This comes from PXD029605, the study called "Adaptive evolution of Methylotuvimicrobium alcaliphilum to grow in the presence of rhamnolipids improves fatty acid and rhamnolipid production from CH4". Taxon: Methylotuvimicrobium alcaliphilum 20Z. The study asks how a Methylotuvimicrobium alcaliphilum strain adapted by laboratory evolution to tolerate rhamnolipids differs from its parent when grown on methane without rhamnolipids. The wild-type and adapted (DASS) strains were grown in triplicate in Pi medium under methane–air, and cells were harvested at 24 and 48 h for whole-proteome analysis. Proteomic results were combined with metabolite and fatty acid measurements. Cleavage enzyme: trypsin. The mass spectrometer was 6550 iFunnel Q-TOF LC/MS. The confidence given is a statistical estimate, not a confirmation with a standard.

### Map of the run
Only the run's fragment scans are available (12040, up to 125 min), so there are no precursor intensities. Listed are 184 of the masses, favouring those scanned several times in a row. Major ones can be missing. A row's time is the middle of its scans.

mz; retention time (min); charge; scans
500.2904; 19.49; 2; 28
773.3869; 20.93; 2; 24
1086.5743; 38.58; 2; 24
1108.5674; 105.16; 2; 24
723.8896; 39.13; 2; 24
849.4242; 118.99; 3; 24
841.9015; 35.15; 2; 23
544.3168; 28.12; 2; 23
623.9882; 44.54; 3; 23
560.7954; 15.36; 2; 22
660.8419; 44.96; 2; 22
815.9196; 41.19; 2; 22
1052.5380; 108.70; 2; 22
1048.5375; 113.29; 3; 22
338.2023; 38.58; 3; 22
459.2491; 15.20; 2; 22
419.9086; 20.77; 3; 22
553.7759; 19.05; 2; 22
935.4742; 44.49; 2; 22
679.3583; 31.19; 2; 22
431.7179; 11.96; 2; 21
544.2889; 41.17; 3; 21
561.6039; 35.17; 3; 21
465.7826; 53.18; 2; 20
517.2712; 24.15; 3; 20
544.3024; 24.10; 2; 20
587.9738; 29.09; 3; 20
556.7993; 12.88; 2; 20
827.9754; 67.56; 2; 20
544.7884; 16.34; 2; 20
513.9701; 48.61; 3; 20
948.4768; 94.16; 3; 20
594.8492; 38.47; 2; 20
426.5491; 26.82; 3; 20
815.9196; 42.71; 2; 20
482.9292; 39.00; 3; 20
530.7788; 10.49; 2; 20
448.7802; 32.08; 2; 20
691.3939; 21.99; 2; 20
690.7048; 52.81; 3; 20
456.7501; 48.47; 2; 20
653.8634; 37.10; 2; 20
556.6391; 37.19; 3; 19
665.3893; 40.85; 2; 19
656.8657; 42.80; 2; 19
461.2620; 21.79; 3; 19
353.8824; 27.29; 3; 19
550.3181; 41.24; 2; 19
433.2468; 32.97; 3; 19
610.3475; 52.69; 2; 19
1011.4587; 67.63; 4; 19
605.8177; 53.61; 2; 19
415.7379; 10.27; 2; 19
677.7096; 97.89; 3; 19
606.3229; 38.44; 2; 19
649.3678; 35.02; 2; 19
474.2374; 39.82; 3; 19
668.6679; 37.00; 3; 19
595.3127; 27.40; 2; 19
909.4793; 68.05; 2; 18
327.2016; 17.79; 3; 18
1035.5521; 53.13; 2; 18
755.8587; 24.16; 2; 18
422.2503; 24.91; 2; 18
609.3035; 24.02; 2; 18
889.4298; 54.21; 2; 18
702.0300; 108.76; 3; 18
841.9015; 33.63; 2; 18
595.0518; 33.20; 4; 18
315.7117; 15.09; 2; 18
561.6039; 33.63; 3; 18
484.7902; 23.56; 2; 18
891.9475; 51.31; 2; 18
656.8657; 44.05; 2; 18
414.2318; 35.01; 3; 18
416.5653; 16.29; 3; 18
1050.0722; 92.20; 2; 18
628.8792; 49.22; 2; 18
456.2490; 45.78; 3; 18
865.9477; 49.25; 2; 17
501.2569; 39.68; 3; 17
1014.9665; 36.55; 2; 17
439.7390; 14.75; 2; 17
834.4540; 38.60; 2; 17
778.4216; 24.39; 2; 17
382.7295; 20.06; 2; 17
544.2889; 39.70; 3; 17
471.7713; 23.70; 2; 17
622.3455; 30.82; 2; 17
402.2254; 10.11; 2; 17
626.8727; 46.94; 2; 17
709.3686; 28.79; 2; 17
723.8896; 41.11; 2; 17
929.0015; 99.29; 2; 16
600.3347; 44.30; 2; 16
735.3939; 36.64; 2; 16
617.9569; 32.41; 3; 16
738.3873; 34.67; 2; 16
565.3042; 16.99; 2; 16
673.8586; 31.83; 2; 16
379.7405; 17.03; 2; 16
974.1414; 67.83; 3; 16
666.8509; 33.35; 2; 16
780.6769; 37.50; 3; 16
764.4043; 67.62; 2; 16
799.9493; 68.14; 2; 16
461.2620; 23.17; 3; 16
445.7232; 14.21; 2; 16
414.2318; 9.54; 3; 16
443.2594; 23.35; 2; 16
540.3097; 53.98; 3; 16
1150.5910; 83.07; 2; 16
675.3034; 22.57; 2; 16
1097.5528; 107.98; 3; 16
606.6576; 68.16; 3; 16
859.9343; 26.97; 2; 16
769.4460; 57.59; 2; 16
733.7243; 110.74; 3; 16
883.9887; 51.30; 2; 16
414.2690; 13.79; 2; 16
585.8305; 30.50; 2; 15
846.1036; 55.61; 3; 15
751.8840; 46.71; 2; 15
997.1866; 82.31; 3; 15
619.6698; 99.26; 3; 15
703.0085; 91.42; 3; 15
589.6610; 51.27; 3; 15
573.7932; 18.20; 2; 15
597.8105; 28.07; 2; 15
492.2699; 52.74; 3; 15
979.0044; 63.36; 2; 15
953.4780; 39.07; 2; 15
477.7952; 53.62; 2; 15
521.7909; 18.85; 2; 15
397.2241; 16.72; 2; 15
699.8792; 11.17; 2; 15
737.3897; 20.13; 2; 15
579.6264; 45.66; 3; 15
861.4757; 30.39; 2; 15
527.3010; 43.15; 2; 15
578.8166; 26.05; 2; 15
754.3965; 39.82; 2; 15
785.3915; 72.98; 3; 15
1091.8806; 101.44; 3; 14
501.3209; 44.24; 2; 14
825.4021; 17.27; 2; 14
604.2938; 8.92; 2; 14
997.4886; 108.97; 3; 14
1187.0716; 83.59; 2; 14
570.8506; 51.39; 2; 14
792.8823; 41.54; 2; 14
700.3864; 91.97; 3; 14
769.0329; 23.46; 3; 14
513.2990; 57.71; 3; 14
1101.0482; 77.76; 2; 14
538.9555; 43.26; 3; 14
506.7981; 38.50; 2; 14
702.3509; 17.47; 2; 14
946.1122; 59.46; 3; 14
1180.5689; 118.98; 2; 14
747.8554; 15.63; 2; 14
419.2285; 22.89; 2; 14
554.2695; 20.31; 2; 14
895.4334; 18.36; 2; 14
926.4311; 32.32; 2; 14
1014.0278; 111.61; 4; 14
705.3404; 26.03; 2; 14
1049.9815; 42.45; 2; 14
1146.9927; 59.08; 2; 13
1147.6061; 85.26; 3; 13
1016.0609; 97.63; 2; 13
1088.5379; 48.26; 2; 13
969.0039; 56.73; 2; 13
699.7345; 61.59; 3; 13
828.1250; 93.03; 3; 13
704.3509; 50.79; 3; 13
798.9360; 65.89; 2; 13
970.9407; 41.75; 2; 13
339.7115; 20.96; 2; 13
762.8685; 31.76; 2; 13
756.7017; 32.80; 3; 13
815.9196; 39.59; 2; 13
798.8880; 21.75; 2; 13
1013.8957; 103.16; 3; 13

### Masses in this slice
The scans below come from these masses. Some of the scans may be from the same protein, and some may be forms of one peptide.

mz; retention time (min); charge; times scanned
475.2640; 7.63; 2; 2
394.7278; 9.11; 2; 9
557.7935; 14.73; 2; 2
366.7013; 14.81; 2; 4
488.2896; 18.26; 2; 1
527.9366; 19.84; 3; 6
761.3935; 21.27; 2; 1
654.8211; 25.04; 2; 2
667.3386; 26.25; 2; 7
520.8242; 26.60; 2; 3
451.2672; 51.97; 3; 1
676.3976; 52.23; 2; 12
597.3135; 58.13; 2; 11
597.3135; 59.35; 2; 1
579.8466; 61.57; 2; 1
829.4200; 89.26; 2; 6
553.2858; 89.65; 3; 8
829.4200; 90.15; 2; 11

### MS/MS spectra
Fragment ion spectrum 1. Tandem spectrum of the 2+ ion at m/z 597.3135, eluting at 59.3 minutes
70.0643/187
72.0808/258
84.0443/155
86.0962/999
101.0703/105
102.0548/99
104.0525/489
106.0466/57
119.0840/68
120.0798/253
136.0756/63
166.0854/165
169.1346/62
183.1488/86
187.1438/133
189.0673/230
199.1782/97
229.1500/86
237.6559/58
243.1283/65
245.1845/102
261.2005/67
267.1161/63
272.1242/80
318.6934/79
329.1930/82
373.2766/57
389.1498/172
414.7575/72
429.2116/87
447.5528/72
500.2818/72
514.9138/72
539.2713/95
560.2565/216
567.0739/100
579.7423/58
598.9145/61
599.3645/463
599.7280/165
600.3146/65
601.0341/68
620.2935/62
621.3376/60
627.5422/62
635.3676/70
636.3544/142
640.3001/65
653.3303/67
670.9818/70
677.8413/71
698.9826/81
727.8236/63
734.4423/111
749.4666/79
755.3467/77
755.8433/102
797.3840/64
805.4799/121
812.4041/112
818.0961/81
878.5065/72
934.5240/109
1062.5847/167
Peak annotations: y3 +LLK = 373.2766 | y5 +FD = 635.3676 | y6 +V = 734.4423 | y7 +A = 805.4799 | y8 +E = 934.5240 | y10 +GA = 1062.5847 | b2 +MG = 189.0673 | b4 +AE = 389.1498 | int(AEA) = 272.1242 | Imm-V = 72.0808 | Imm-E-18 = 84.0443 | Imm-L/I = 86.0962 | Imm-E = 102.0548 | Imm-M = 104.0525 | Imm-F = 120.0798
Shortlist:
1. MGAEAVFDLLK - confident
Protein: DNA-directed RNA polymerase subunit beta' (rpoC, G4STM4)

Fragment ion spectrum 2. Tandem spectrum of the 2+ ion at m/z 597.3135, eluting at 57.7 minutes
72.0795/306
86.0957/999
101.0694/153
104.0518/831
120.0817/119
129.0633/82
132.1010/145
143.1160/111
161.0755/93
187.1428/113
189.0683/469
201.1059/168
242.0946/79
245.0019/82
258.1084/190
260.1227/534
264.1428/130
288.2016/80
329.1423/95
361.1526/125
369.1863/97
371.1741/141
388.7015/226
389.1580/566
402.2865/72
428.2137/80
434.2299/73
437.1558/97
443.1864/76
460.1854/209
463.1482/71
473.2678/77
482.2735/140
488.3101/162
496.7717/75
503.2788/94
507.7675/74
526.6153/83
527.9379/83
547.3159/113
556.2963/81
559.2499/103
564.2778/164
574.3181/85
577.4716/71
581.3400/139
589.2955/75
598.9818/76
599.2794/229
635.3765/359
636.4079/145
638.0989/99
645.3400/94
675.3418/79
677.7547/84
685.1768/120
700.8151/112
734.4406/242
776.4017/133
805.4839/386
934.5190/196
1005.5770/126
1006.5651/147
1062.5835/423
The same precursor as scan 1, but 2 min earlier. Shared peaks include that scan's b2, y5, y6, y7, y8 and y10.
Peak annotations: y4 = 488.3101 | y5 +F = 635.3765 | y6 +V = 734.4406 | y7 +A = 805.4839 | y8 +E = 934.5190 | y9 +A = 1005.5770 | y9^2 = 503.2788 | y10 +G = 1062.5835 | b2 +MG = 189.0683 | b5 +AEA = 460.1854 | b6 +V = 559.2499 | b3-18 = 242.0946 | a2 = 161.0755 | int(GAE) = 258.1084 | int(GAEA) = 329.1423 | Imm-V = 72.0795 | Imm-L/I = 86.0957 | Imm-M = 104.0518 | Imm-F = 120.0817
Shortlist:
1. MGAEAVFDLLK - confident
Protein: DNA-directed RNA polymerase subunit beta' (rpoC, G4STM4)

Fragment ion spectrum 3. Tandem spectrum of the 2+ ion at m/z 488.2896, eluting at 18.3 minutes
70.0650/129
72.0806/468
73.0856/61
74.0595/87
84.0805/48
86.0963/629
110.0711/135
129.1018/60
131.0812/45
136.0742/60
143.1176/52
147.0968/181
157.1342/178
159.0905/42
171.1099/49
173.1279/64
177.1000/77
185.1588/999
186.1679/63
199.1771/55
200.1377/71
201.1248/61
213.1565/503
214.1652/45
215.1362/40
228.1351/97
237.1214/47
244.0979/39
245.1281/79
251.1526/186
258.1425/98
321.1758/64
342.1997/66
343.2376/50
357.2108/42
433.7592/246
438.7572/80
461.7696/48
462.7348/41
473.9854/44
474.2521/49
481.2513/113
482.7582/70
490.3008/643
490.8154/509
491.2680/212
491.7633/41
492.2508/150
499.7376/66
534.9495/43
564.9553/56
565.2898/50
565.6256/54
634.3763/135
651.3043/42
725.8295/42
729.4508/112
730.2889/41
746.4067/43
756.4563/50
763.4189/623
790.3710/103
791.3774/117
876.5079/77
Peak annotations: y3 +SSK = 321.1758 | y6 +SLL = 634.3763 | y7 +E = 763.4189 | y8 +I = 876.5079 | y8^2 = 438.7572 | b2 +VI = 213.1565 | b3 +E = 342.1997 | y1-18 = 129.1018 | y7-17 = 746.4067 | Imm-V = 72.0806 | Imm-K-17 = 84.0805 | Imm-L/I = 86.0963
Shortlist:
1. VIESLLSSK - fairly confident
Protein: DNA-directed RNA polymerase subunit beta' (rpoC, G4STM4)

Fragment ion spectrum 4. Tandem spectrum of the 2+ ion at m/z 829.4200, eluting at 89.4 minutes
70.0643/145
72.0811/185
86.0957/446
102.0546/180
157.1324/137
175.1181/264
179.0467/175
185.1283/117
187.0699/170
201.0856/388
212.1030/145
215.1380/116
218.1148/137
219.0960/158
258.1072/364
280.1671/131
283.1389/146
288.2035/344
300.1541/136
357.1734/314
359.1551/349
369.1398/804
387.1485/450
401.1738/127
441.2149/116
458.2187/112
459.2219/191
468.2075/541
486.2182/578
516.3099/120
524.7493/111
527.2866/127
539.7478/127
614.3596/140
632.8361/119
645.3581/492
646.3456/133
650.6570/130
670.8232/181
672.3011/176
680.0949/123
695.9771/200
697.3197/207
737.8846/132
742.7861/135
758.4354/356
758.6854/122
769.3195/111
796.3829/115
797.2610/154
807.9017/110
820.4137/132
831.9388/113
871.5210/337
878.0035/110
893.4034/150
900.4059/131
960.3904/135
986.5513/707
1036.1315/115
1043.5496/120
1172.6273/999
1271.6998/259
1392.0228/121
Peak annotations: y1 +R = 175.1181 | y2 +I = 288.2035 | y4 +EV = 516.3099 | y5 +E = 645.3581 | y6 +L = 758.4354 | y7 +I = 871.5210 | y8 +D = 986.5513 | y9 +W = 1172.6273 | y10 +V = 1271.6998 | b2 +EG = 187.0699 | b3 +A = 258.1072 | b4 +E = 387.1485 | b5 +V = 486.2182 | b6 +W = 672.3011 | b8 +DI = 900.4059 | b4-18 = 369.1398 | b5-18 = 468.2075 | b7-18 = 769.3195 | a1 = 102.0546 | a4 = 359.1551 | precursor-18^2 = 820.4137 | int(AE) = 201.0856 | int(AEV) = 300.1541 | int(GAEV) = 357.1734 | Imm-V = 72.0811 | Imm-L/I = 86.0957
Shortlist:
1. EGAEVWDILEEVIR - confident
Protein: DNA-directed RNA polymerase subunit beta' (rpoC, G4STM4)

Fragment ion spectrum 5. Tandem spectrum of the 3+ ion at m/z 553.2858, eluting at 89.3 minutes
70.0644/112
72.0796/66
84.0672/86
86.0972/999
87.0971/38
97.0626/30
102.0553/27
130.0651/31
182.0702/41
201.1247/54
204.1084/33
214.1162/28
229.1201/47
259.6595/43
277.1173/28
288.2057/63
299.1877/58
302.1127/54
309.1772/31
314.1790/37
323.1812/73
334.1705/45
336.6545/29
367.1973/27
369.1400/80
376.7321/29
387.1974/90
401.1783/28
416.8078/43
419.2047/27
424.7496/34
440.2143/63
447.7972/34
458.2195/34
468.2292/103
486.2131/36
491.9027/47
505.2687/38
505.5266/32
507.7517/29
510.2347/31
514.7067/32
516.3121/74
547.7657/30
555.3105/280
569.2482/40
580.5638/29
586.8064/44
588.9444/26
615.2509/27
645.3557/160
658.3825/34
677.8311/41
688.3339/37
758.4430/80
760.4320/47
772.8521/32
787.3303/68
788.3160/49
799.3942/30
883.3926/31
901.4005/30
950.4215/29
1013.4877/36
Same neutral mass as scan 4, in a different charge state and at about the same time. Shared peaks include that scan's b5, y2, y4, y5 and y6.
Peak annotations: y2 +IR = 288.2057 | y4 +EV = 516.3121 | y5 +E = 645.3557 | y5^2 = 323.1812 | y6 +L = 758.4430 | b5 = 486.2131 | b7 +WD = 787.3303 | b9 +IL = 1013.4877 | y5-18^2 = 314.1790 | b4-18 = 369.1400 | a1 = 102.0553 | int(EV-28) = 201.1247 | int(EV) = 229.1201 | int(WD) = 302.1127 | int(VWD) = 401.1783 | Imm-V = 72.0796 | Imm-L/I = 86.0972
Shortlist:
1. EGAEVWDILEEVIR - fairly confident
Protein: DNA-directed RNA polymerase subunit beta' (rpoC, G4STM4)

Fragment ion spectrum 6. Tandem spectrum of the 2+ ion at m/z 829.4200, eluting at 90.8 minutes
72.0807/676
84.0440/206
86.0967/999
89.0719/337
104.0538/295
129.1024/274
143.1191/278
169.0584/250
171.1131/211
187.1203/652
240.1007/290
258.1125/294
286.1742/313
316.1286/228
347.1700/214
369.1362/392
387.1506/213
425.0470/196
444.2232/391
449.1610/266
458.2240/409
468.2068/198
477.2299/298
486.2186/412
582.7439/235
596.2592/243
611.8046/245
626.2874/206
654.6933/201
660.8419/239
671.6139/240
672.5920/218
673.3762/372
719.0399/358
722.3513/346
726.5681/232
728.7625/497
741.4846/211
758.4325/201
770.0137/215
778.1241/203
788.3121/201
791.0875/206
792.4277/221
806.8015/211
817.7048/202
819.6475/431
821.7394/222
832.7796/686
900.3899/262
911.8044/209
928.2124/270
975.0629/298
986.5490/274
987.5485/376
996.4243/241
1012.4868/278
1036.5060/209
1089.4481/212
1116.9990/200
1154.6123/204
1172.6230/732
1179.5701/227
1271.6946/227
The same precursor as scan 4. The peaks in common include that scan's b4, b5, y6, y8, y9 and y10.
Peak annotations: y6 = 758.4325 | y8 +DI = 986.5490 | y9 +W = 1172.6230 | y10 +V = 1271.6946 | b4 = 387.1506 | b5 +V = 486.2186 | y9-18 = 1154.6123 | b2-18 = 169.0584 | b3-18 = 240.1007 | b4-18 = 369.1362 | b5-18 = 468.2068 | a5 = 458.2240 | Imm-V = 72.0807 | Imm-E-18 = 84.0440 | Imm-L/I = 86.0967
Shortlist:
1. EGAEVWDILEEVIR - fairly confident
Protein: DNA-directed RNA polymerase subunit beta' (rpoC, G4STM4)

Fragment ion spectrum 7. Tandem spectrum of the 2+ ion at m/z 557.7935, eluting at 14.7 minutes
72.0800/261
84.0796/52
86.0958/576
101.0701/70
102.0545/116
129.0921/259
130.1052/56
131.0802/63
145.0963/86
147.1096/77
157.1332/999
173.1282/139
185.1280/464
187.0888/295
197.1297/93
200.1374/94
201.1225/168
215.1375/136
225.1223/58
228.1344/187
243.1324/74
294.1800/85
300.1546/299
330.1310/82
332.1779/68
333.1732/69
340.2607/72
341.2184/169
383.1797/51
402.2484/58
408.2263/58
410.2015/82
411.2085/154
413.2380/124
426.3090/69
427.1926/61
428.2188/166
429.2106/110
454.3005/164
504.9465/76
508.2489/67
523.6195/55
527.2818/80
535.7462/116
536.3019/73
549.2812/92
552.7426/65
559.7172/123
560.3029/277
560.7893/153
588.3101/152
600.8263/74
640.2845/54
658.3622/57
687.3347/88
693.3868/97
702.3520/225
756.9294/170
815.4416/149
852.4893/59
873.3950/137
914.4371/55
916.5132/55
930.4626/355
Peak annotations: y3 +INR = 402.2484 | y5 +GE = 588.3101 | y6 +N = 702.3520 | y7 +L = 815.4416 | y7^2 = 408.2263 | y8 +D = 930.4626 | b2 +AI = 185.1280 | b3 +D = 300.1546 | b4 +L = 413.2380 | b5 +N = 527.2818 | a2 = 157.1332 | precursor-17^2 = 549.2812 | Imm-L/I = 86.0958 | Imm-E = 102.0545
Shortlist:
1. AIDLNGEINR - confident
Protein: DNA-directed RNA polymerase subunit beta' (rpoC, G4STM4)

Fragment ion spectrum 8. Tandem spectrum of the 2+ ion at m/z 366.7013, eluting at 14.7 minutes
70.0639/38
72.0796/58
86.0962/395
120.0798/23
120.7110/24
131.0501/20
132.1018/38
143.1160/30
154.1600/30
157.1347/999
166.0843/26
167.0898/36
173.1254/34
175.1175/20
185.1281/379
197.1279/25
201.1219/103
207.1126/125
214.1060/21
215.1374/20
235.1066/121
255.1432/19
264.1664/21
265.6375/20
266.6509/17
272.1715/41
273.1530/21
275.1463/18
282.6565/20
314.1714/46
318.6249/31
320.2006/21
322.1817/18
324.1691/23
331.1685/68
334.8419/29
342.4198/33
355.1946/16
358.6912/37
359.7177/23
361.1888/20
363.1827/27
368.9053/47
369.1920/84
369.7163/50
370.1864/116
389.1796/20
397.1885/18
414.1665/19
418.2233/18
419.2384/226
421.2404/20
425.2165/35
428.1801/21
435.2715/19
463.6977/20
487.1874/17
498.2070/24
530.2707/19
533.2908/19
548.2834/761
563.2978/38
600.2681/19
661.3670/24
Peak annotations: y1 +R = 175.1175 | y5 = 548.2834 | y6 +I = 661.3670 | b2 +AI = 185.1281 | y5-18 = 530.2707 | y5-18^2 = 265.6375 | y6-18^2 = 322.1817 | a2 = 157.1347 | int(IT-18) = 197.1279 | int(IT) = 215.1374 | Imm-L/I = 86.0962
Shortlist:
1. AITGTNR - leaning
Protein: DNA-directed RNA polymerase subunit beta' (rpoC, G4STM4), if the peptide is right

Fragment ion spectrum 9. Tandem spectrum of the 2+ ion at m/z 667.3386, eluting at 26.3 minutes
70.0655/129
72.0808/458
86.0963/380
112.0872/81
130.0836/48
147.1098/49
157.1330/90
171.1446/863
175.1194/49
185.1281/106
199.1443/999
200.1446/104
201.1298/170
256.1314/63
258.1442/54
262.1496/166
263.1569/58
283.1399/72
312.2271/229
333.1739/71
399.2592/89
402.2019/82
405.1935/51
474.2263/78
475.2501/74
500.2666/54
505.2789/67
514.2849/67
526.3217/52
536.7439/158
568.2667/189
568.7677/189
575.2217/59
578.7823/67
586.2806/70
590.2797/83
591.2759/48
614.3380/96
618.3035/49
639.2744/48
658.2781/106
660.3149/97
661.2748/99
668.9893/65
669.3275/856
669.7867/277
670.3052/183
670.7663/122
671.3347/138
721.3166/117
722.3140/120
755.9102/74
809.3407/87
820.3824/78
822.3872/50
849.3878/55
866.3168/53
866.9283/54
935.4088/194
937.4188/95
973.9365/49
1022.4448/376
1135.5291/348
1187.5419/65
Peak annotations: y3 +GEK = 333.1739 | y5 +AA = 475.2501 | y6 +D = 590.2797 | y7 +M = 721.3166 | y8 +V = 820.3824 | y9 +D = 935.4088 | y10 +S = 1022.4448 | y11 +I = 1135.5291 | y11^2 = 568.2667 | b2 +VV = 199.1443 | b3 +I = 312.2271 | b4 +S = 399.2592 | b5 +D = 514.2849 | b12 = 1187.5419 | y2-18 = 258.1442 | Imm-V = 72.0808 | Imm-L/I = 86.0963 | y11^2 isotope = 568.7677
Shortlist:
1. VVISDVMDAAGEK - fairly confident
Protein: DNA-directed RNA polymerase subunit beta' (rpoC, G4STM4)

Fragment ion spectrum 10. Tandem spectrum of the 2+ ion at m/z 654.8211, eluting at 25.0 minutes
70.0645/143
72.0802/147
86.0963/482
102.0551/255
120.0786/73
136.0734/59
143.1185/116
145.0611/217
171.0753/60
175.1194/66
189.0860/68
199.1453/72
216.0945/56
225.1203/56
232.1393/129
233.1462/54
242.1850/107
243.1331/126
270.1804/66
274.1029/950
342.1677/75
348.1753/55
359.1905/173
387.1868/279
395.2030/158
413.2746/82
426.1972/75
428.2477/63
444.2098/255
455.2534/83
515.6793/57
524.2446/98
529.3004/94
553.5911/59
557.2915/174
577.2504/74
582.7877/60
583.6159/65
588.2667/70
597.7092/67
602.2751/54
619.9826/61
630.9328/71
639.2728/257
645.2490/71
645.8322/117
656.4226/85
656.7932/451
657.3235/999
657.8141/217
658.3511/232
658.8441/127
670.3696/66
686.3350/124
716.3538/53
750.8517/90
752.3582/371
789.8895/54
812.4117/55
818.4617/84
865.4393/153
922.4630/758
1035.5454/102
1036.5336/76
Peak annotations: y1 +R = 175.1194 | y2 +G = 232.1393 | y3 +Y = 395.2030 | y4 +E = 524.2446 | y5 +D = 639.2728 | y6 +I = 752.3582 | y7 +I = 865.4393 | y8 +G = 922.4630 | y9 +I = 1035.5454 | b2 +SG = 145.0611 | b3 +E = 274.1029 | b4 +I = 387.1868 | b5 +G = 444.2098 | b6 +I = 557.2915 | b7 +I = 670.3696 | b5-18 = 426.1972 | a4 = 359.1905 | a6 = 529.3004 | int(EI) = 243.1331 | Imm-L/I = 86.0963 | Imm-E = 102.0551 | Imm-Y = 136.0734
Shortlist:
1. SGEIGIIDEYGR - confident
Protein: DNA-directed RNA polymerase subunit beta' (rpoC, G4STM4)

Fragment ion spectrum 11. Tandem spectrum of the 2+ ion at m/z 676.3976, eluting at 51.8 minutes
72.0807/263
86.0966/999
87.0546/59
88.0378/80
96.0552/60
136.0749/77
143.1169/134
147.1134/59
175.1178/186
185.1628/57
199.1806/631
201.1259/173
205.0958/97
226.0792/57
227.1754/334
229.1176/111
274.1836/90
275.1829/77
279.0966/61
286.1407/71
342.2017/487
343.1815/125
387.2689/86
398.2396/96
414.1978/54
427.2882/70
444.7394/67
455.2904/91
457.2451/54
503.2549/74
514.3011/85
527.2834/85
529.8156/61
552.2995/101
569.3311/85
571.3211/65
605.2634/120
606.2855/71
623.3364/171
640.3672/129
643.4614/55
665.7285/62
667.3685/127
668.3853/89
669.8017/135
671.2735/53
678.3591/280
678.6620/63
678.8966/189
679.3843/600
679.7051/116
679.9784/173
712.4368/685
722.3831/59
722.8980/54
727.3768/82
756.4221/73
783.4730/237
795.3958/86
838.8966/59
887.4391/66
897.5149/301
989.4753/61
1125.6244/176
Peak annotations: y1 +R = 175.1178 | y2 +V = 274.1836 | y3 +I = 387.2689 | y6 +PDI = 712.4368 | y7 +A = 783.4730 | y8 +N = 897.5149 | y10 +DL = 1125.6244 | b2 +LL = 227.1754 | b3 +D = 342.2017 | b4 +L = 455.2904 | b5 +N = 569.3311 | b6 +A = 640.3672 | b5-17 = 552.2995 | b6-17 = 623.3364 | a2 = 199.1806 | a4 = 427.2882 | int(LD) = 229.1176 | int(DLNA) = 414.1978 | Imm-V = 72.0807 | Imm-L/I = 86.0966 | Imm-N = 87.0546
Shortlist:
1. LLDLNAPDIIVR - confident
Protein: DNA-directed RNA polymerase subunit beta' (rpoC, G4STM4)

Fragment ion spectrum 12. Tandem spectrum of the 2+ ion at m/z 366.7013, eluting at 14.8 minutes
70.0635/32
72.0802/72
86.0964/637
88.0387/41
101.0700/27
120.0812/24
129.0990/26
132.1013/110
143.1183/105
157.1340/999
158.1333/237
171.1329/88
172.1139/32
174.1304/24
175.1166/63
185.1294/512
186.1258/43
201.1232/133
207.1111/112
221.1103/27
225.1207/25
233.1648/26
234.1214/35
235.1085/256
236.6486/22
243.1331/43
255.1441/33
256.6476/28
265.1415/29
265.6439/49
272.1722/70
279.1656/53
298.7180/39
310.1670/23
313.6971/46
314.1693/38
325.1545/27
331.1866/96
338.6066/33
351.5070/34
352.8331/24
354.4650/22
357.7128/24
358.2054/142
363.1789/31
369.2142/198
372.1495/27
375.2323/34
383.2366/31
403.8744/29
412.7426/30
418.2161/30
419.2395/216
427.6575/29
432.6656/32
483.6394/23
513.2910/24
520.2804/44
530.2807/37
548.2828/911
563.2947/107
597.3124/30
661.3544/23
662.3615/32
Peak annotations: y1 +R = 175.1166 | y5 = 548.2828 | y6 +I = 661.3544 | y6^2 = 331.1866 | b2 +AI = 185.1294 | a2 = 157.1340 | Imm-L/I = 86.0964
Shortlist:
1. AITGTNR - tentative
Protein: DNA-directed RNA polymerase subunit beta' (rpoC, G4STM4), if the peptide is right

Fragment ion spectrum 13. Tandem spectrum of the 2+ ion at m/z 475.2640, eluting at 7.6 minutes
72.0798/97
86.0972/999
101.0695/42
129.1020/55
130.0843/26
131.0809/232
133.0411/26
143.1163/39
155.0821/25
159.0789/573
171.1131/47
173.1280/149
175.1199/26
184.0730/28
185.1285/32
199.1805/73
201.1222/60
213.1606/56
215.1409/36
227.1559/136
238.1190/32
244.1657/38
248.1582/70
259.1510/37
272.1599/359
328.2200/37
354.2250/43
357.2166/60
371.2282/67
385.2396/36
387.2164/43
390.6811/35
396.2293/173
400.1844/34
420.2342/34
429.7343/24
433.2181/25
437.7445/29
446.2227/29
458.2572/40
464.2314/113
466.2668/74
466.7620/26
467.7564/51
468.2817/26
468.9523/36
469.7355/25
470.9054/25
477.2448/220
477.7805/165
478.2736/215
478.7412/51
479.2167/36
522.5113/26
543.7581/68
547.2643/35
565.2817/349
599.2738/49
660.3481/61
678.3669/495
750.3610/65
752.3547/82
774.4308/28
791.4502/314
Peak annotations: y2 +TK = 248.1582 | y4 +SE = 464.2314 | y5 +T = 565.2817 | y6 +L = 678.3669 | y7 +I = 791.4502 | y7^2 = 396.2293 | b2 +SA = 159.0789 | b3 +I = 272.1599 | b4 +L = 385.2396 | y1-18 = 129.1020 | y1-17 = 130.0843 | y4-18 = 446.2227 | y5-18 = 547.2643 | y6-18 = 660.3481 | y7-17 = 774.4308 | y7-18^2 = 387.2164 | b5-18 = 468.2817 | a2 = 131.0809 | a3 = 244.1657 | int(AI) = 185.1285 | int(ILT) = 328.2200 | Imm-L/I = 86.0972
Shortlist:
1. SAILTSETK - confident
Protein: Na(+)-translocating NADH-quinone reductase subunit D (nqrD, G4STG0)

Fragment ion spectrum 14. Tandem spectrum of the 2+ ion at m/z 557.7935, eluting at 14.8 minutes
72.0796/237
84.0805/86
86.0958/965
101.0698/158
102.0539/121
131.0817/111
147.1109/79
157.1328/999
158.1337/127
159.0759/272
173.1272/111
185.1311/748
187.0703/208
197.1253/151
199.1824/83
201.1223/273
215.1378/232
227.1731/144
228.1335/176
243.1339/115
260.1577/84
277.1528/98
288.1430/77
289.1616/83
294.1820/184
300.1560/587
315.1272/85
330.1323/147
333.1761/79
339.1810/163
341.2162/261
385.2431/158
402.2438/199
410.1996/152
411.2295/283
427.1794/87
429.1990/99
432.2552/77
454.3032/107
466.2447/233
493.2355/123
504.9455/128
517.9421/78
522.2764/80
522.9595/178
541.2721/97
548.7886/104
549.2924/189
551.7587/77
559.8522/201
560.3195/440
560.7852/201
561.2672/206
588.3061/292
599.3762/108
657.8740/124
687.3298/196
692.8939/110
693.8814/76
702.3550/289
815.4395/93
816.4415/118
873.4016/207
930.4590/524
The same precursor as scan 7 and at about the same time. Recurring here: that scan's b2, b3, y3, y5, y6, y7 and y8.
Peak annotations: y2 +NR = 289.1616 | y3 +I = 402.2438 | y5 +GE = 588.3061 | y6 +N = 702.3550 | y7 +L = 815.4395 | y8 +D = 930.4590 | y9^2 +I = 522.2764 | b2 +AI = 185.1311 | b3 +D = 300.1560 | a2 = 157.1328 | precursor-18^2 = 548.7886 | precursor-17^2 = 549.2924 | int(GE-28) = 159.0759 | int(GE) = 187.0703 | int(EI-28) = 215.1378 | int(LN) = 228.1335 | int(EI) = 243.1339 | Imm-L/I = 86.0958 | Imm-E = 102.0539
Shortlist:
1. AIDLNGEINR - confident
Protein: DNA-directed RNA polymerase subunit beta' (rpoC, G4STM4)

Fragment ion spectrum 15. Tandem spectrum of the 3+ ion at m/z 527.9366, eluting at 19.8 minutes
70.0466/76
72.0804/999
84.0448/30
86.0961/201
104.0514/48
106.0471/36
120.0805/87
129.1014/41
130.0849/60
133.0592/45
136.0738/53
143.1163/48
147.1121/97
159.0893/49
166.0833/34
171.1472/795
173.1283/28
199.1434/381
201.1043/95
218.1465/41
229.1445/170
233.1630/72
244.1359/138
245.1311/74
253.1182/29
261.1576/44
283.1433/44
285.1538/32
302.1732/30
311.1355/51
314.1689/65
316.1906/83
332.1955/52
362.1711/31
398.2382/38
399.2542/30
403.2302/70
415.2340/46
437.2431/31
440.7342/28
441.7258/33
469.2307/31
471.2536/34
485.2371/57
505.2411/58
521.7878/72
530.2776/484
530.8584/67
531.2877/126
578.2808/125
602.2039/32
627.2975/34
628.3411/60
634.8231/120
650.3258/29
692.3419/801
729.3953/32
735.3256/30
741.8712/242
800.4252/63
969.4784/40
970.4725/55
Peak annotations: y1 +K = 147.1121 | y2 +A = 218.1465 | y8^2 = 441.7258 | y9 +S = 969.4784 | y9^2 = 485.2371 | y10^2 +W = 578.2808 | y11^2 +I = 634.8231 | y12^2 +D = 692.3419 | y13^2 +V = 741.8712 | b2 +VV = 199.1434 | b3 +D = 314.1689 | y1-18 = 129.1014 | y1-17 = 130.0849 | a2 = 171.1472 | Imm-V = 72.0804 | Imm-Q-17 = 84.0448 | Imm-L/I = 86.0961 | Imm-W = 159.0893
Shortlist:
1. VVDIWSHANDQVAK - confident
Protein: DNA-directed RNA polymerase subunit beta' (rpoC, G4STM4)

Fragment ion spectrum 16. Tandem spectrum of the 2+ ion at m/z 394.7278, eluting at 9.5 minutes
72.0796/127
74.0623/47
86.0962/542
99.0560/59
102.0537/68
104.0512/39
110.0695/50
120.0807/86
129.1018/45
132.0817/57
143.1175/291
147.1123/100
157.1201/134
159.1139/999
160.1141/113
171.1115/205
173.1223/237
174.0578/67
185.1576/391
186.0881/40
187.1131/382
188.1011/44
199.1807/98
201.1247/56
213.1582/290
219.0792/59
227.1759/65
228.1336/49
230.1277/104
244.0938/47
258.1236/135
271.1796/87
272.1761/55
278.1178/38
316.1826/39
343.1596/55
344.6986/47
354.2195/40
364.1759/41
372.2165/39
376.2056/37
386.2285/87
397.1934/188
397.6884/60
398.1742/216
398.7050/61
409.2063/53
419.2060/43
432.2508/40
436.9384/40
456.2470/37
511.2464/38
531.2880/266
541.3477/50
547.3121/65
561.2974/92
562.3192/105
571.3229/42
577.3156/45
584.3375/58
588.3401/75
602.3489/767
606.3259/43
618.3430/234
Peak annotations: y1 +K = 147.1123 | y5 = 547.3121 | y6 +A = 618.3430 | b2 +GL = 171.1115 | y1-18 = 129.1018 | b6-18 = 511.2464 | a2 = 143.1175 | Imm-L/I = 86.0962
Shortlist:
1. GLADTALK - doubtful
Protein: DNA-directed RNA polymerase subunit beta' (rpoC, G4STM4), if the peptide is right

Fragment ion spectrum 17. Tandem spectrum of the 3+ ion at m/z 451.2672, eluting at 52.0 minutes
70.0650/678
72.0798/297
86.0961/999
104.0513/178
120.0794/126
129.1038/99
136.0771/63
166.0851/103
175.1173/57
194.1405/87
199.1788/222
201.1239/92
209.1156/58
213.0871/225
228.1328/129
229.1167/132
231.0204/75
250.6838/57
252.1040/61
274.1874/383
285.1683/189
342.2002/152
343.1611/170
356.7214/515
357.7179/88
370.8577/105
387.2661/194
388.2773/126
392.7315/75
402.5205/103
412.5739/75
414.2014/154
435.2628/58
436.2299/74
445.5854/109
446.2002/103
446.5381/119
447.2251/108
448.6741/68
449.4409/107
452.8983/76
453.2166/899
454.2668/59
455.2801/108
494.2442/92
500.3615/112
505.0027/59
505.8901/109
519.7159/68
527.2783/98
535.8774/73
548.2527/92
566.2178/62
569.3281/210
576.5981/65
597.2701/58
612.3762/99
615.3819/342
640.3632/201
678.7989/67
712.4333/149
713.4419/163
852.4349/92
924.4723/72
The same neutral mass as scan 11, in a different charge state and at about the same time. Shared peaks include that scan's b3, b4, b5, b6, y1, y2, y3 and y6.
Peak annotations: y1 +R = 175.1173 | y2 +V = 274.1874 | y3 +I = 387.2661 | y3^2 = 194.1405 | y4 +I = 500.3615 | y4^2 = 250.6838 | y5 +D = 615.3819 | y6 +P = 712.4333 | y6^2 = 356.7214 | b3 +LLD = 342.2002 | b4 +L = 455.2801 | b5 +N = 569.3281 | b6 +A = 640.3632 | b8 +PD = 852.4349 | a2 = 199.1788 | precursor-17^3 = 445.5854 | int(LD-28) = 201.1239 | int(PD) = 213.0871 | int(LN) = 228.1328 | int(LD) = 229.1167 | int(DLN) = 343.1611 | Imm-P = 70.0650 | Imm-V = 72.0798 | Imm-L/I = 86.0961
Shortlist:
1. LLDLNAPDIIVR - confident
Protein: DNA-directed RNA polymerase subunit beta' (rpoC, G4STM4)

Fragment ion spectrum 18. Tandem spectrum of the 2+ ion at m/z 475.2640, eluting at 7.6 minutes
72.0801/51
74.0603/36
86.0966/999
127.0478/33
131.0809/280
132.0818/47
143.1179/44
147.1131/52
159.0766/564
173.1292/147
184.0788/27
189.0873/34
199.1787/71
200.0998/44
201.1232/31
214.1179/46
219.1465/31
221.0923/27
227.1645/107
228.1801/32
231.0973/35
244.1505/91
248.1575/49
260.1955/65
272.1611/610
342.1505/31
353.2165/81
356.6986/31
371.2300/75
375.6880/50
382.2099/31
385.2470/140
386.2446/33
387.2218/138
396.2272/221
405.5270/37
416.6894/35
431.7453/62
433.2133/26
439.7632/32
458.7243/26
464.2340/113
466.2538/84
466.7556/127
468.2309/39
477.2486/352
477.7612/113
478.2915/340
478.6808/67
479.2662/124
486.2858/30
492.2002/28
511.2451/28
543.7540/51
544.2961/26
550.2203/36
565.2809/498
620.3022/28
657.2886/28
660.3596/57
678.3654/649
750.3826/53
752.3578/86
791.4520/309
The same precursor as scan 13 and at about the same time. Shared peaks include that scan's b3, b4, y2, y4, y5, y6, y7 and y7^2.
Peak annotations: y1 +K = 147.1131 | y2 +T = 248.1575 | y4 +SE = 464.2340 | y5 +T = 565.2809 | y6 +L = 678.3654 | y7 +I = 791.4520 | y7^2 = 396.2272 | y8^2 +A = 431.7453 | b2 +SA = 159.0766 | b3 +I = 272.1611 | b4 +L = 385.2470 | b5 +T = 486.2858 | y6-18 = 660.3596 | y7-18^2 = 387.2218 | a2 = 131.0809 | precursor-18^2 = 466.2538 | precursor-17^2 = 466.7556 | int(TS) = 189.0873 | int(ET) = 231.0973 | Imm-T = 74.0603 | Imm-L/I = 86.0966
Shortlist:
1. SAILTSETK - confident
Protein: Na(+)-translocating NADH-quinone reductase subunit D (nqrD, G4STG0)

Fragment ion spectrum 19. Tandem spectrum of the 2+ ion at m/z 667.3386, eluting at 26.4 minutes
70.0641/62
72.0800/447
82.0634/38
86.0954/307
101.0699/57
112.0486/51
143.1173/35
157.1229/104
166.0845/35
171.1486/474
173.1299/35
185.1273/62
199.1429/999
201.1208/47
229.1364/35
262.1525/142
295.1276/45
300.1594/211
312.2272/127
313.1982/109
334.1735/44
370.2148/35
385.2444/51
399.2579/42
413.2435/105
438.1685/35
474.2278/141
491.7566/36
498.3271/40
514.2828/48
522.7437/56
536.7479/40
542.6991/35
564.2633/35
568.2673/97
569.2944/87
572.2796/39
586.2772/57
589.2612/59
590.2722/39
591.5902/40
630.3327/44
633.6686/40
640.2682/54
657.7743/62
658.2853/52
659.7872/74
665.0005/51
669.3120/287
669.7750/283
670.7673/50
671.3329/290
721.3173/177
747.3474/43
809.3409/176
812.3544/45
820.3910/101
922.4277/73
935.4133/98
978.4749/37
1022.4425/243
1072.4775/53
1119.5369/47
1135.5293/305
The same precursor as scan 9 and at about the same time. The peaks in common include that scan's b5, y6, y7, y8, y9, y10, y11 and y11^2.
Peak annotations: y6 = 590.2722 | y7 +M = 721.3173 | y8 +V = 820.3910 | y9 +D = 935.4133 | y10 +S = 1022.4425 | y11 +I = 1135.5293 | y11^2 = 568.2673 | b2 +VV = 199.1429 | b3 +I = 312.2272 | b4 +S = 399.2579 | b5 +D = 514.2828 | a2 = 171.1486 | int(IS) = 201.1208 | Imm-V = 72.0800 | Imm-L/I = 86.0954
Shortlist:
1. VVISDVMDAAGEK - fairly confident
Protein: DNA-directed RNA polymerase subunit beta' (rpoC, G4STM4)

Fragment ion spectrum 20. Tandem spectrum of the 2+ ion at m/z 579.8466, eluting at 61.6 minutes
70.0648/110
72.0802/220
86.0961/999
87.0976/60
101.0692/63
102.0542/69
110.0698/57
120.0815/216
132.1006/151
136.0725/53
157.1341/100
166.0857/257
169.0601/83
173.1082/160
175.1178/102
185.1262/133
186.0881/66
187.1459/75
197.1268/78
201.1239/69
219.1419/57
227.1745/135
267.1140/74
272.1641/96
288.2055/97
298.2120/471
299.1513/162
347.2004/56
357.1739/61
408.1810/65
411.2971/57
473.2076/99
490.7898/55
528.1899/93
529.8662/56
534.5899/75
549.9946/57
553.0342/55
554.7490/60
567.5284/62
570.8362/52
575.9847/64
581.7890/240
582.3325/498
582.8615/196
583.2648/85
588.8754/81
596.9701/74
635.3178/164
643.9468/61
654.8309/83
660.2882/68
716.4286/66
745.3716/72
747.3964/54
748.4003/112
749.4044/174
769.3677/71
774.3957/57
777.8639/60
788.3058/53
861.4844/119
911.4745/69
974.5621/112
Peak annotations: y1 +R = 175.1178 | y2 +L = 288.2055 | y5 +DMT = 635.3178 | y6 +L = 748.4003 | y7 +L = 861.4844 | y8 +L = 974.5621 | b2 +IA = 185.1262 | b3 +L = 298.2120 | b4 +L = 411.2971 | a2 = 157.1341 | precursor-18^2 = 570.8362 | Imm-L/I = 86.0961
Shortlist:
1. IALLLDMTLR - confident
Protein: DNA-directed RNA polymerase subunit beta' (rpoC, G4STM4)

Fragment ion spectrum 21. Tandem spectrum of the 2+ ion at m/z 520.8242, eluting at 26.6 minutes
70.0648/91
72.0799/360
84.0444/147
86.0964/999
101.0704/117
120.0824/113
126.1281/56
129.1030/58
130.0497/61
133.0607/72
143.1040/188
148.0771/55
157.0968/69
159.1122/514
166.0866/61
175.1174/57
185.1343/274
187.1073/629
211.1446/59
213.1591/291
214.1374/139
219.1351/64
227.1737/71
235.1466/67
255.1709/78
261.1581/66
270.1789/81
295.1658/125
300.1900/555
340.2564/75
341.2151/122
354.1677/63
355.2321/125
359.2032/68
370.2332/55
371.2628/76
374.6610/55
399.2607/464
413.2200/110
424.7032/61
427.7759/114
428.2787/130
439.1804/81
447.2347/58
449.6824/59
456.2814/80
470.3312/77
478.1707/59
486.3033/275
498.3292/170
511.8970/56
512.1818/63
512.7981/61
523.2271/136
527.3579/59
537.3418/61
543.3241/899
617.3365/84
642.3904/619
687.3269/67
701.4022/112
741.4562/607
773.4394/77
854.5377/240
Peak annotations: y1 +R = 175.1174 | y4 +PTL = 486.3033 | y5 +G = 543.3241 | y6 +V = 642.3904 | y7 +V = 741.4562 | y8 +I = 854.5377 | y8^2 = 427.7759 | b2 +SV = 187.1073 | b3 +I = 300.1900 | b4 +V = 399.2607 | b5 +V = 498.3292 | b6-18 = 537.3418 | a2 = 159.1122 | a4 = 371.2628 | a5 = 470.3312 | int(VG-28) = 129.1030 | int(VG) = 157.0968 | int(VI) = 213.1591 | Imm-P = 70.0648 | Imm-V = 72.0799 | Imm-L/I = 86.0964
Shortlist:
1. SVIVVGPTLR - confident
Protein: DNA-directed RNA polymerase subunit beta' (rpoC, G4STM4)

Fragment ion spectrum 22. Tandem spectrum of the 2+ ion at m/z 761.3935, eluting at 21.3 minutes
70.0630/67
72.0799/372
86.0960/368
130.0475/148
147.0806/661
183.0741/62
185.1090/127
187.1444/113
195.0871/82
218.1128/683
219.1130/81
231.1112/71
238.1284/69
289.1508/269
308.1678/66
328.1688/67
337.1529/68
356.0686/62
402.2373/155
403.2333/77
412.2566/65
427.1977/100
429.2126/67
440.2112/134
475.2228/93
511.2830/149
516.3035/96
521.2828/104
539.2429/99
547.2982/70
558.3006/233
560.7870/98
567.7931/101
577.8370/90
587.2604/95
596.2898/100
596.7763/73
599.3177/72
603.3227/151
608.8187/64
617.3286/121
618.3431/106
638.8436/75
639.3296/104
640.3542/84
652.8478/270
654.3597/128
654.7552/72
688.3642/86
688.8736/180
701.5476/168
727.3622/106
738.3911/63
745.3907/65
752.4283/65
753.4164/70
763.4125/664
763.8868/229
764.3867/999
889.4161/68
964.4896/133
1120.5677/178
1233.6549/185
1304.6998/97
Peak annotations: y2 +AQ = 218.1128 | y3 +A = 289.1508 | y4 +I = 402.2373 | b2 +GH = 195.0871 | b3 +L = 308.1678 | b5 +VN = 521.2828 | b10 = 964.4896 | b12 +GV = 1120.5677 | b12^2 = 560.7870 | b13 +I = 1233.6549 | b13^2 = 617.3286 | b14 +A = 1304.6998 | b14^2 = 652.8478 | b15^2 +A = 688.3642 | y1-17 = 130.0475 | y7-17 = 640.3542 | b13-17^2 = 608.8187 | Imm-V = 72.0799 | Imm-L/I = 86.0960
Shortlist:
1. GHLVNSGEAVGVIAAQ - fairly confident
Protein: DNA-directed RNA polymerase subunit beta' (rpoC, G4STM4)

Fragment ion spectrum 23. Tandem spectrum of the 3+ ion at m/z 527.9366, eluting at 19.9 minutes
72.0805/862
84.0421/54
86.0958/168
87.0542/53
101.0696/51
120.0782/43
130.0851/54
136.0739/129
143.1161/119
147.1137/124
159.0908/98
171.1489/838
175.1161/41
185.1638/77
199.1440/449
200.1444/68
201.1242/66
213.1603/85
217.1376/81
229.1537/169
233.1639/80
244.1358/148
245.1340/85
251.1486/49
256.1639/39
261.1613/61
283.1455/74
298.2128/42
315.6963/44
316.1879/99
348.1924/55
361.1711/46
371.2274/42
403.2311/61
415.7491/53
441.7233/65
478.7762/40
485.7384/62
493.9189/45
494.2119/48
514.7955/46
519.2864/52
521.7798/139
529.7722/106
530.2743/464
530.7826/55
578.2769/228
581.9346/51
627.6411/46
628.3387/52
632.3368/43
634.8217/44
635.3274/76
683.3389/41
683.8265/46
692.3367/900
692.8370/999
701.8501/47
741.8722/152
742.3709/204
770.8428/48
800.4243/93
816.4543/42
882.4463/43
The same precursor as scan 15 and at about the same time. Recurring here: that scan's b2, y1, y8^2, y10^2, y11^2, y12^2 and y13^2.
Peak annotations: y1 +K = 147.1137 | y8 = 882.4463 | y8^2 = 441.7233 | y10^2 +WS = 578.2769 | y11^2 +I = 634.8217 | y12^2 +D = 692.3367 | y13^2 +V = 741.8722 | b2 +VV = 199.1440 | y1-17 = 130.0851 | y2-17 = 201.1242 | y12-18^2 = 683.3389 | y12-17^2 = 683.8265 | a2 = 171.1489 | Imm-V = 72.0805 | Imm-L/I = 86.0958 | Imm-N = 87.0542 | Imm-Q = 101.0696 | Imm-W = 159.0908 | y12^2 isotope = 692.8370 | y13^2 isotope = 742.3709
Shortlist:
1. VVDIWSHANDQVAK - fairly confident
Protein: DNA-directed RNA polymerase subunit beta' (rpoC, G4STM4)

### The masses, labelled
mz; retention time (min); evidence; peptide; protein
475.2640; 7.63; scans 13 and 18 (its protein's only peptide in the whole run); SAILTSETK; nqrD (rests on one peptide)
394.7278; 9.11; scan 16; GLADTALK (only a guess); rpoC, if the peptide is right
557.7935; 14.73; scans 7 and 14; AIDLNGEINR; rpoC
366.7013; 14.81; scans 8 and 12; AITGTNR (uncertain); rpoC, if the peptide is right
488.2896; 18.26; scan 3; VIESLLSSK; rpoC
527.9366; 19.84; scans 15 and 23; VVDIWSHANDQVAK; rpoC
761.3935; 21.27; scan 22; GHLVNSGEAVGVIAAQ; rpoC
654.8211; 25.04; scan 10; SGEIGIIDEYGR; rpoC
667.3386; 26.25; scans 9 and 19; VVISDVMDAAGEK; rpoC
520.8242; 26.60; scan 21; SVIVVGPTLR; rpoC
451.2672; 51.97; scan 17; LLDLNAPDIIVR; rpoC
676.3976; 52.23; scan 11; LLDLNAPDIIVR; rpoC
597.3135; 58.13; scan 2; MGAEAVFDLLK; rpoC
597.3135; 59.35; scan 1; MGAEAVFDLLK; rpoC
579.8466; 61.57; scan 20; IALLLDMTLR; rpoC
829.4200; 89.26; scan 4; EGAEVWDILEEVIR; rpoC
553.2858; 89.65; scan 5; EGAEVWDILEEVIR; rpoC
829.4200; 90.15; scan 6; EGAEVWDILEEVIR; rpoC

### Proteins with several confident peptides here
- Scans 1, 2, 3, 4, 5, 6, 7, 9, 10, 11, 14, 15, 17, 19, 20, 21, 22 and 23: 11 peptides of DNA-directed RNA polymerase subunit beta' (rpoC, G4STM4). These scans cover residues 124-133, 180-200, 223-231, 282-293, 353-362, 404-417, 682-695, 843-855, 906-921 and 979-990 of its 1404 residues. Scans 8, 12 and 16 may belong here too.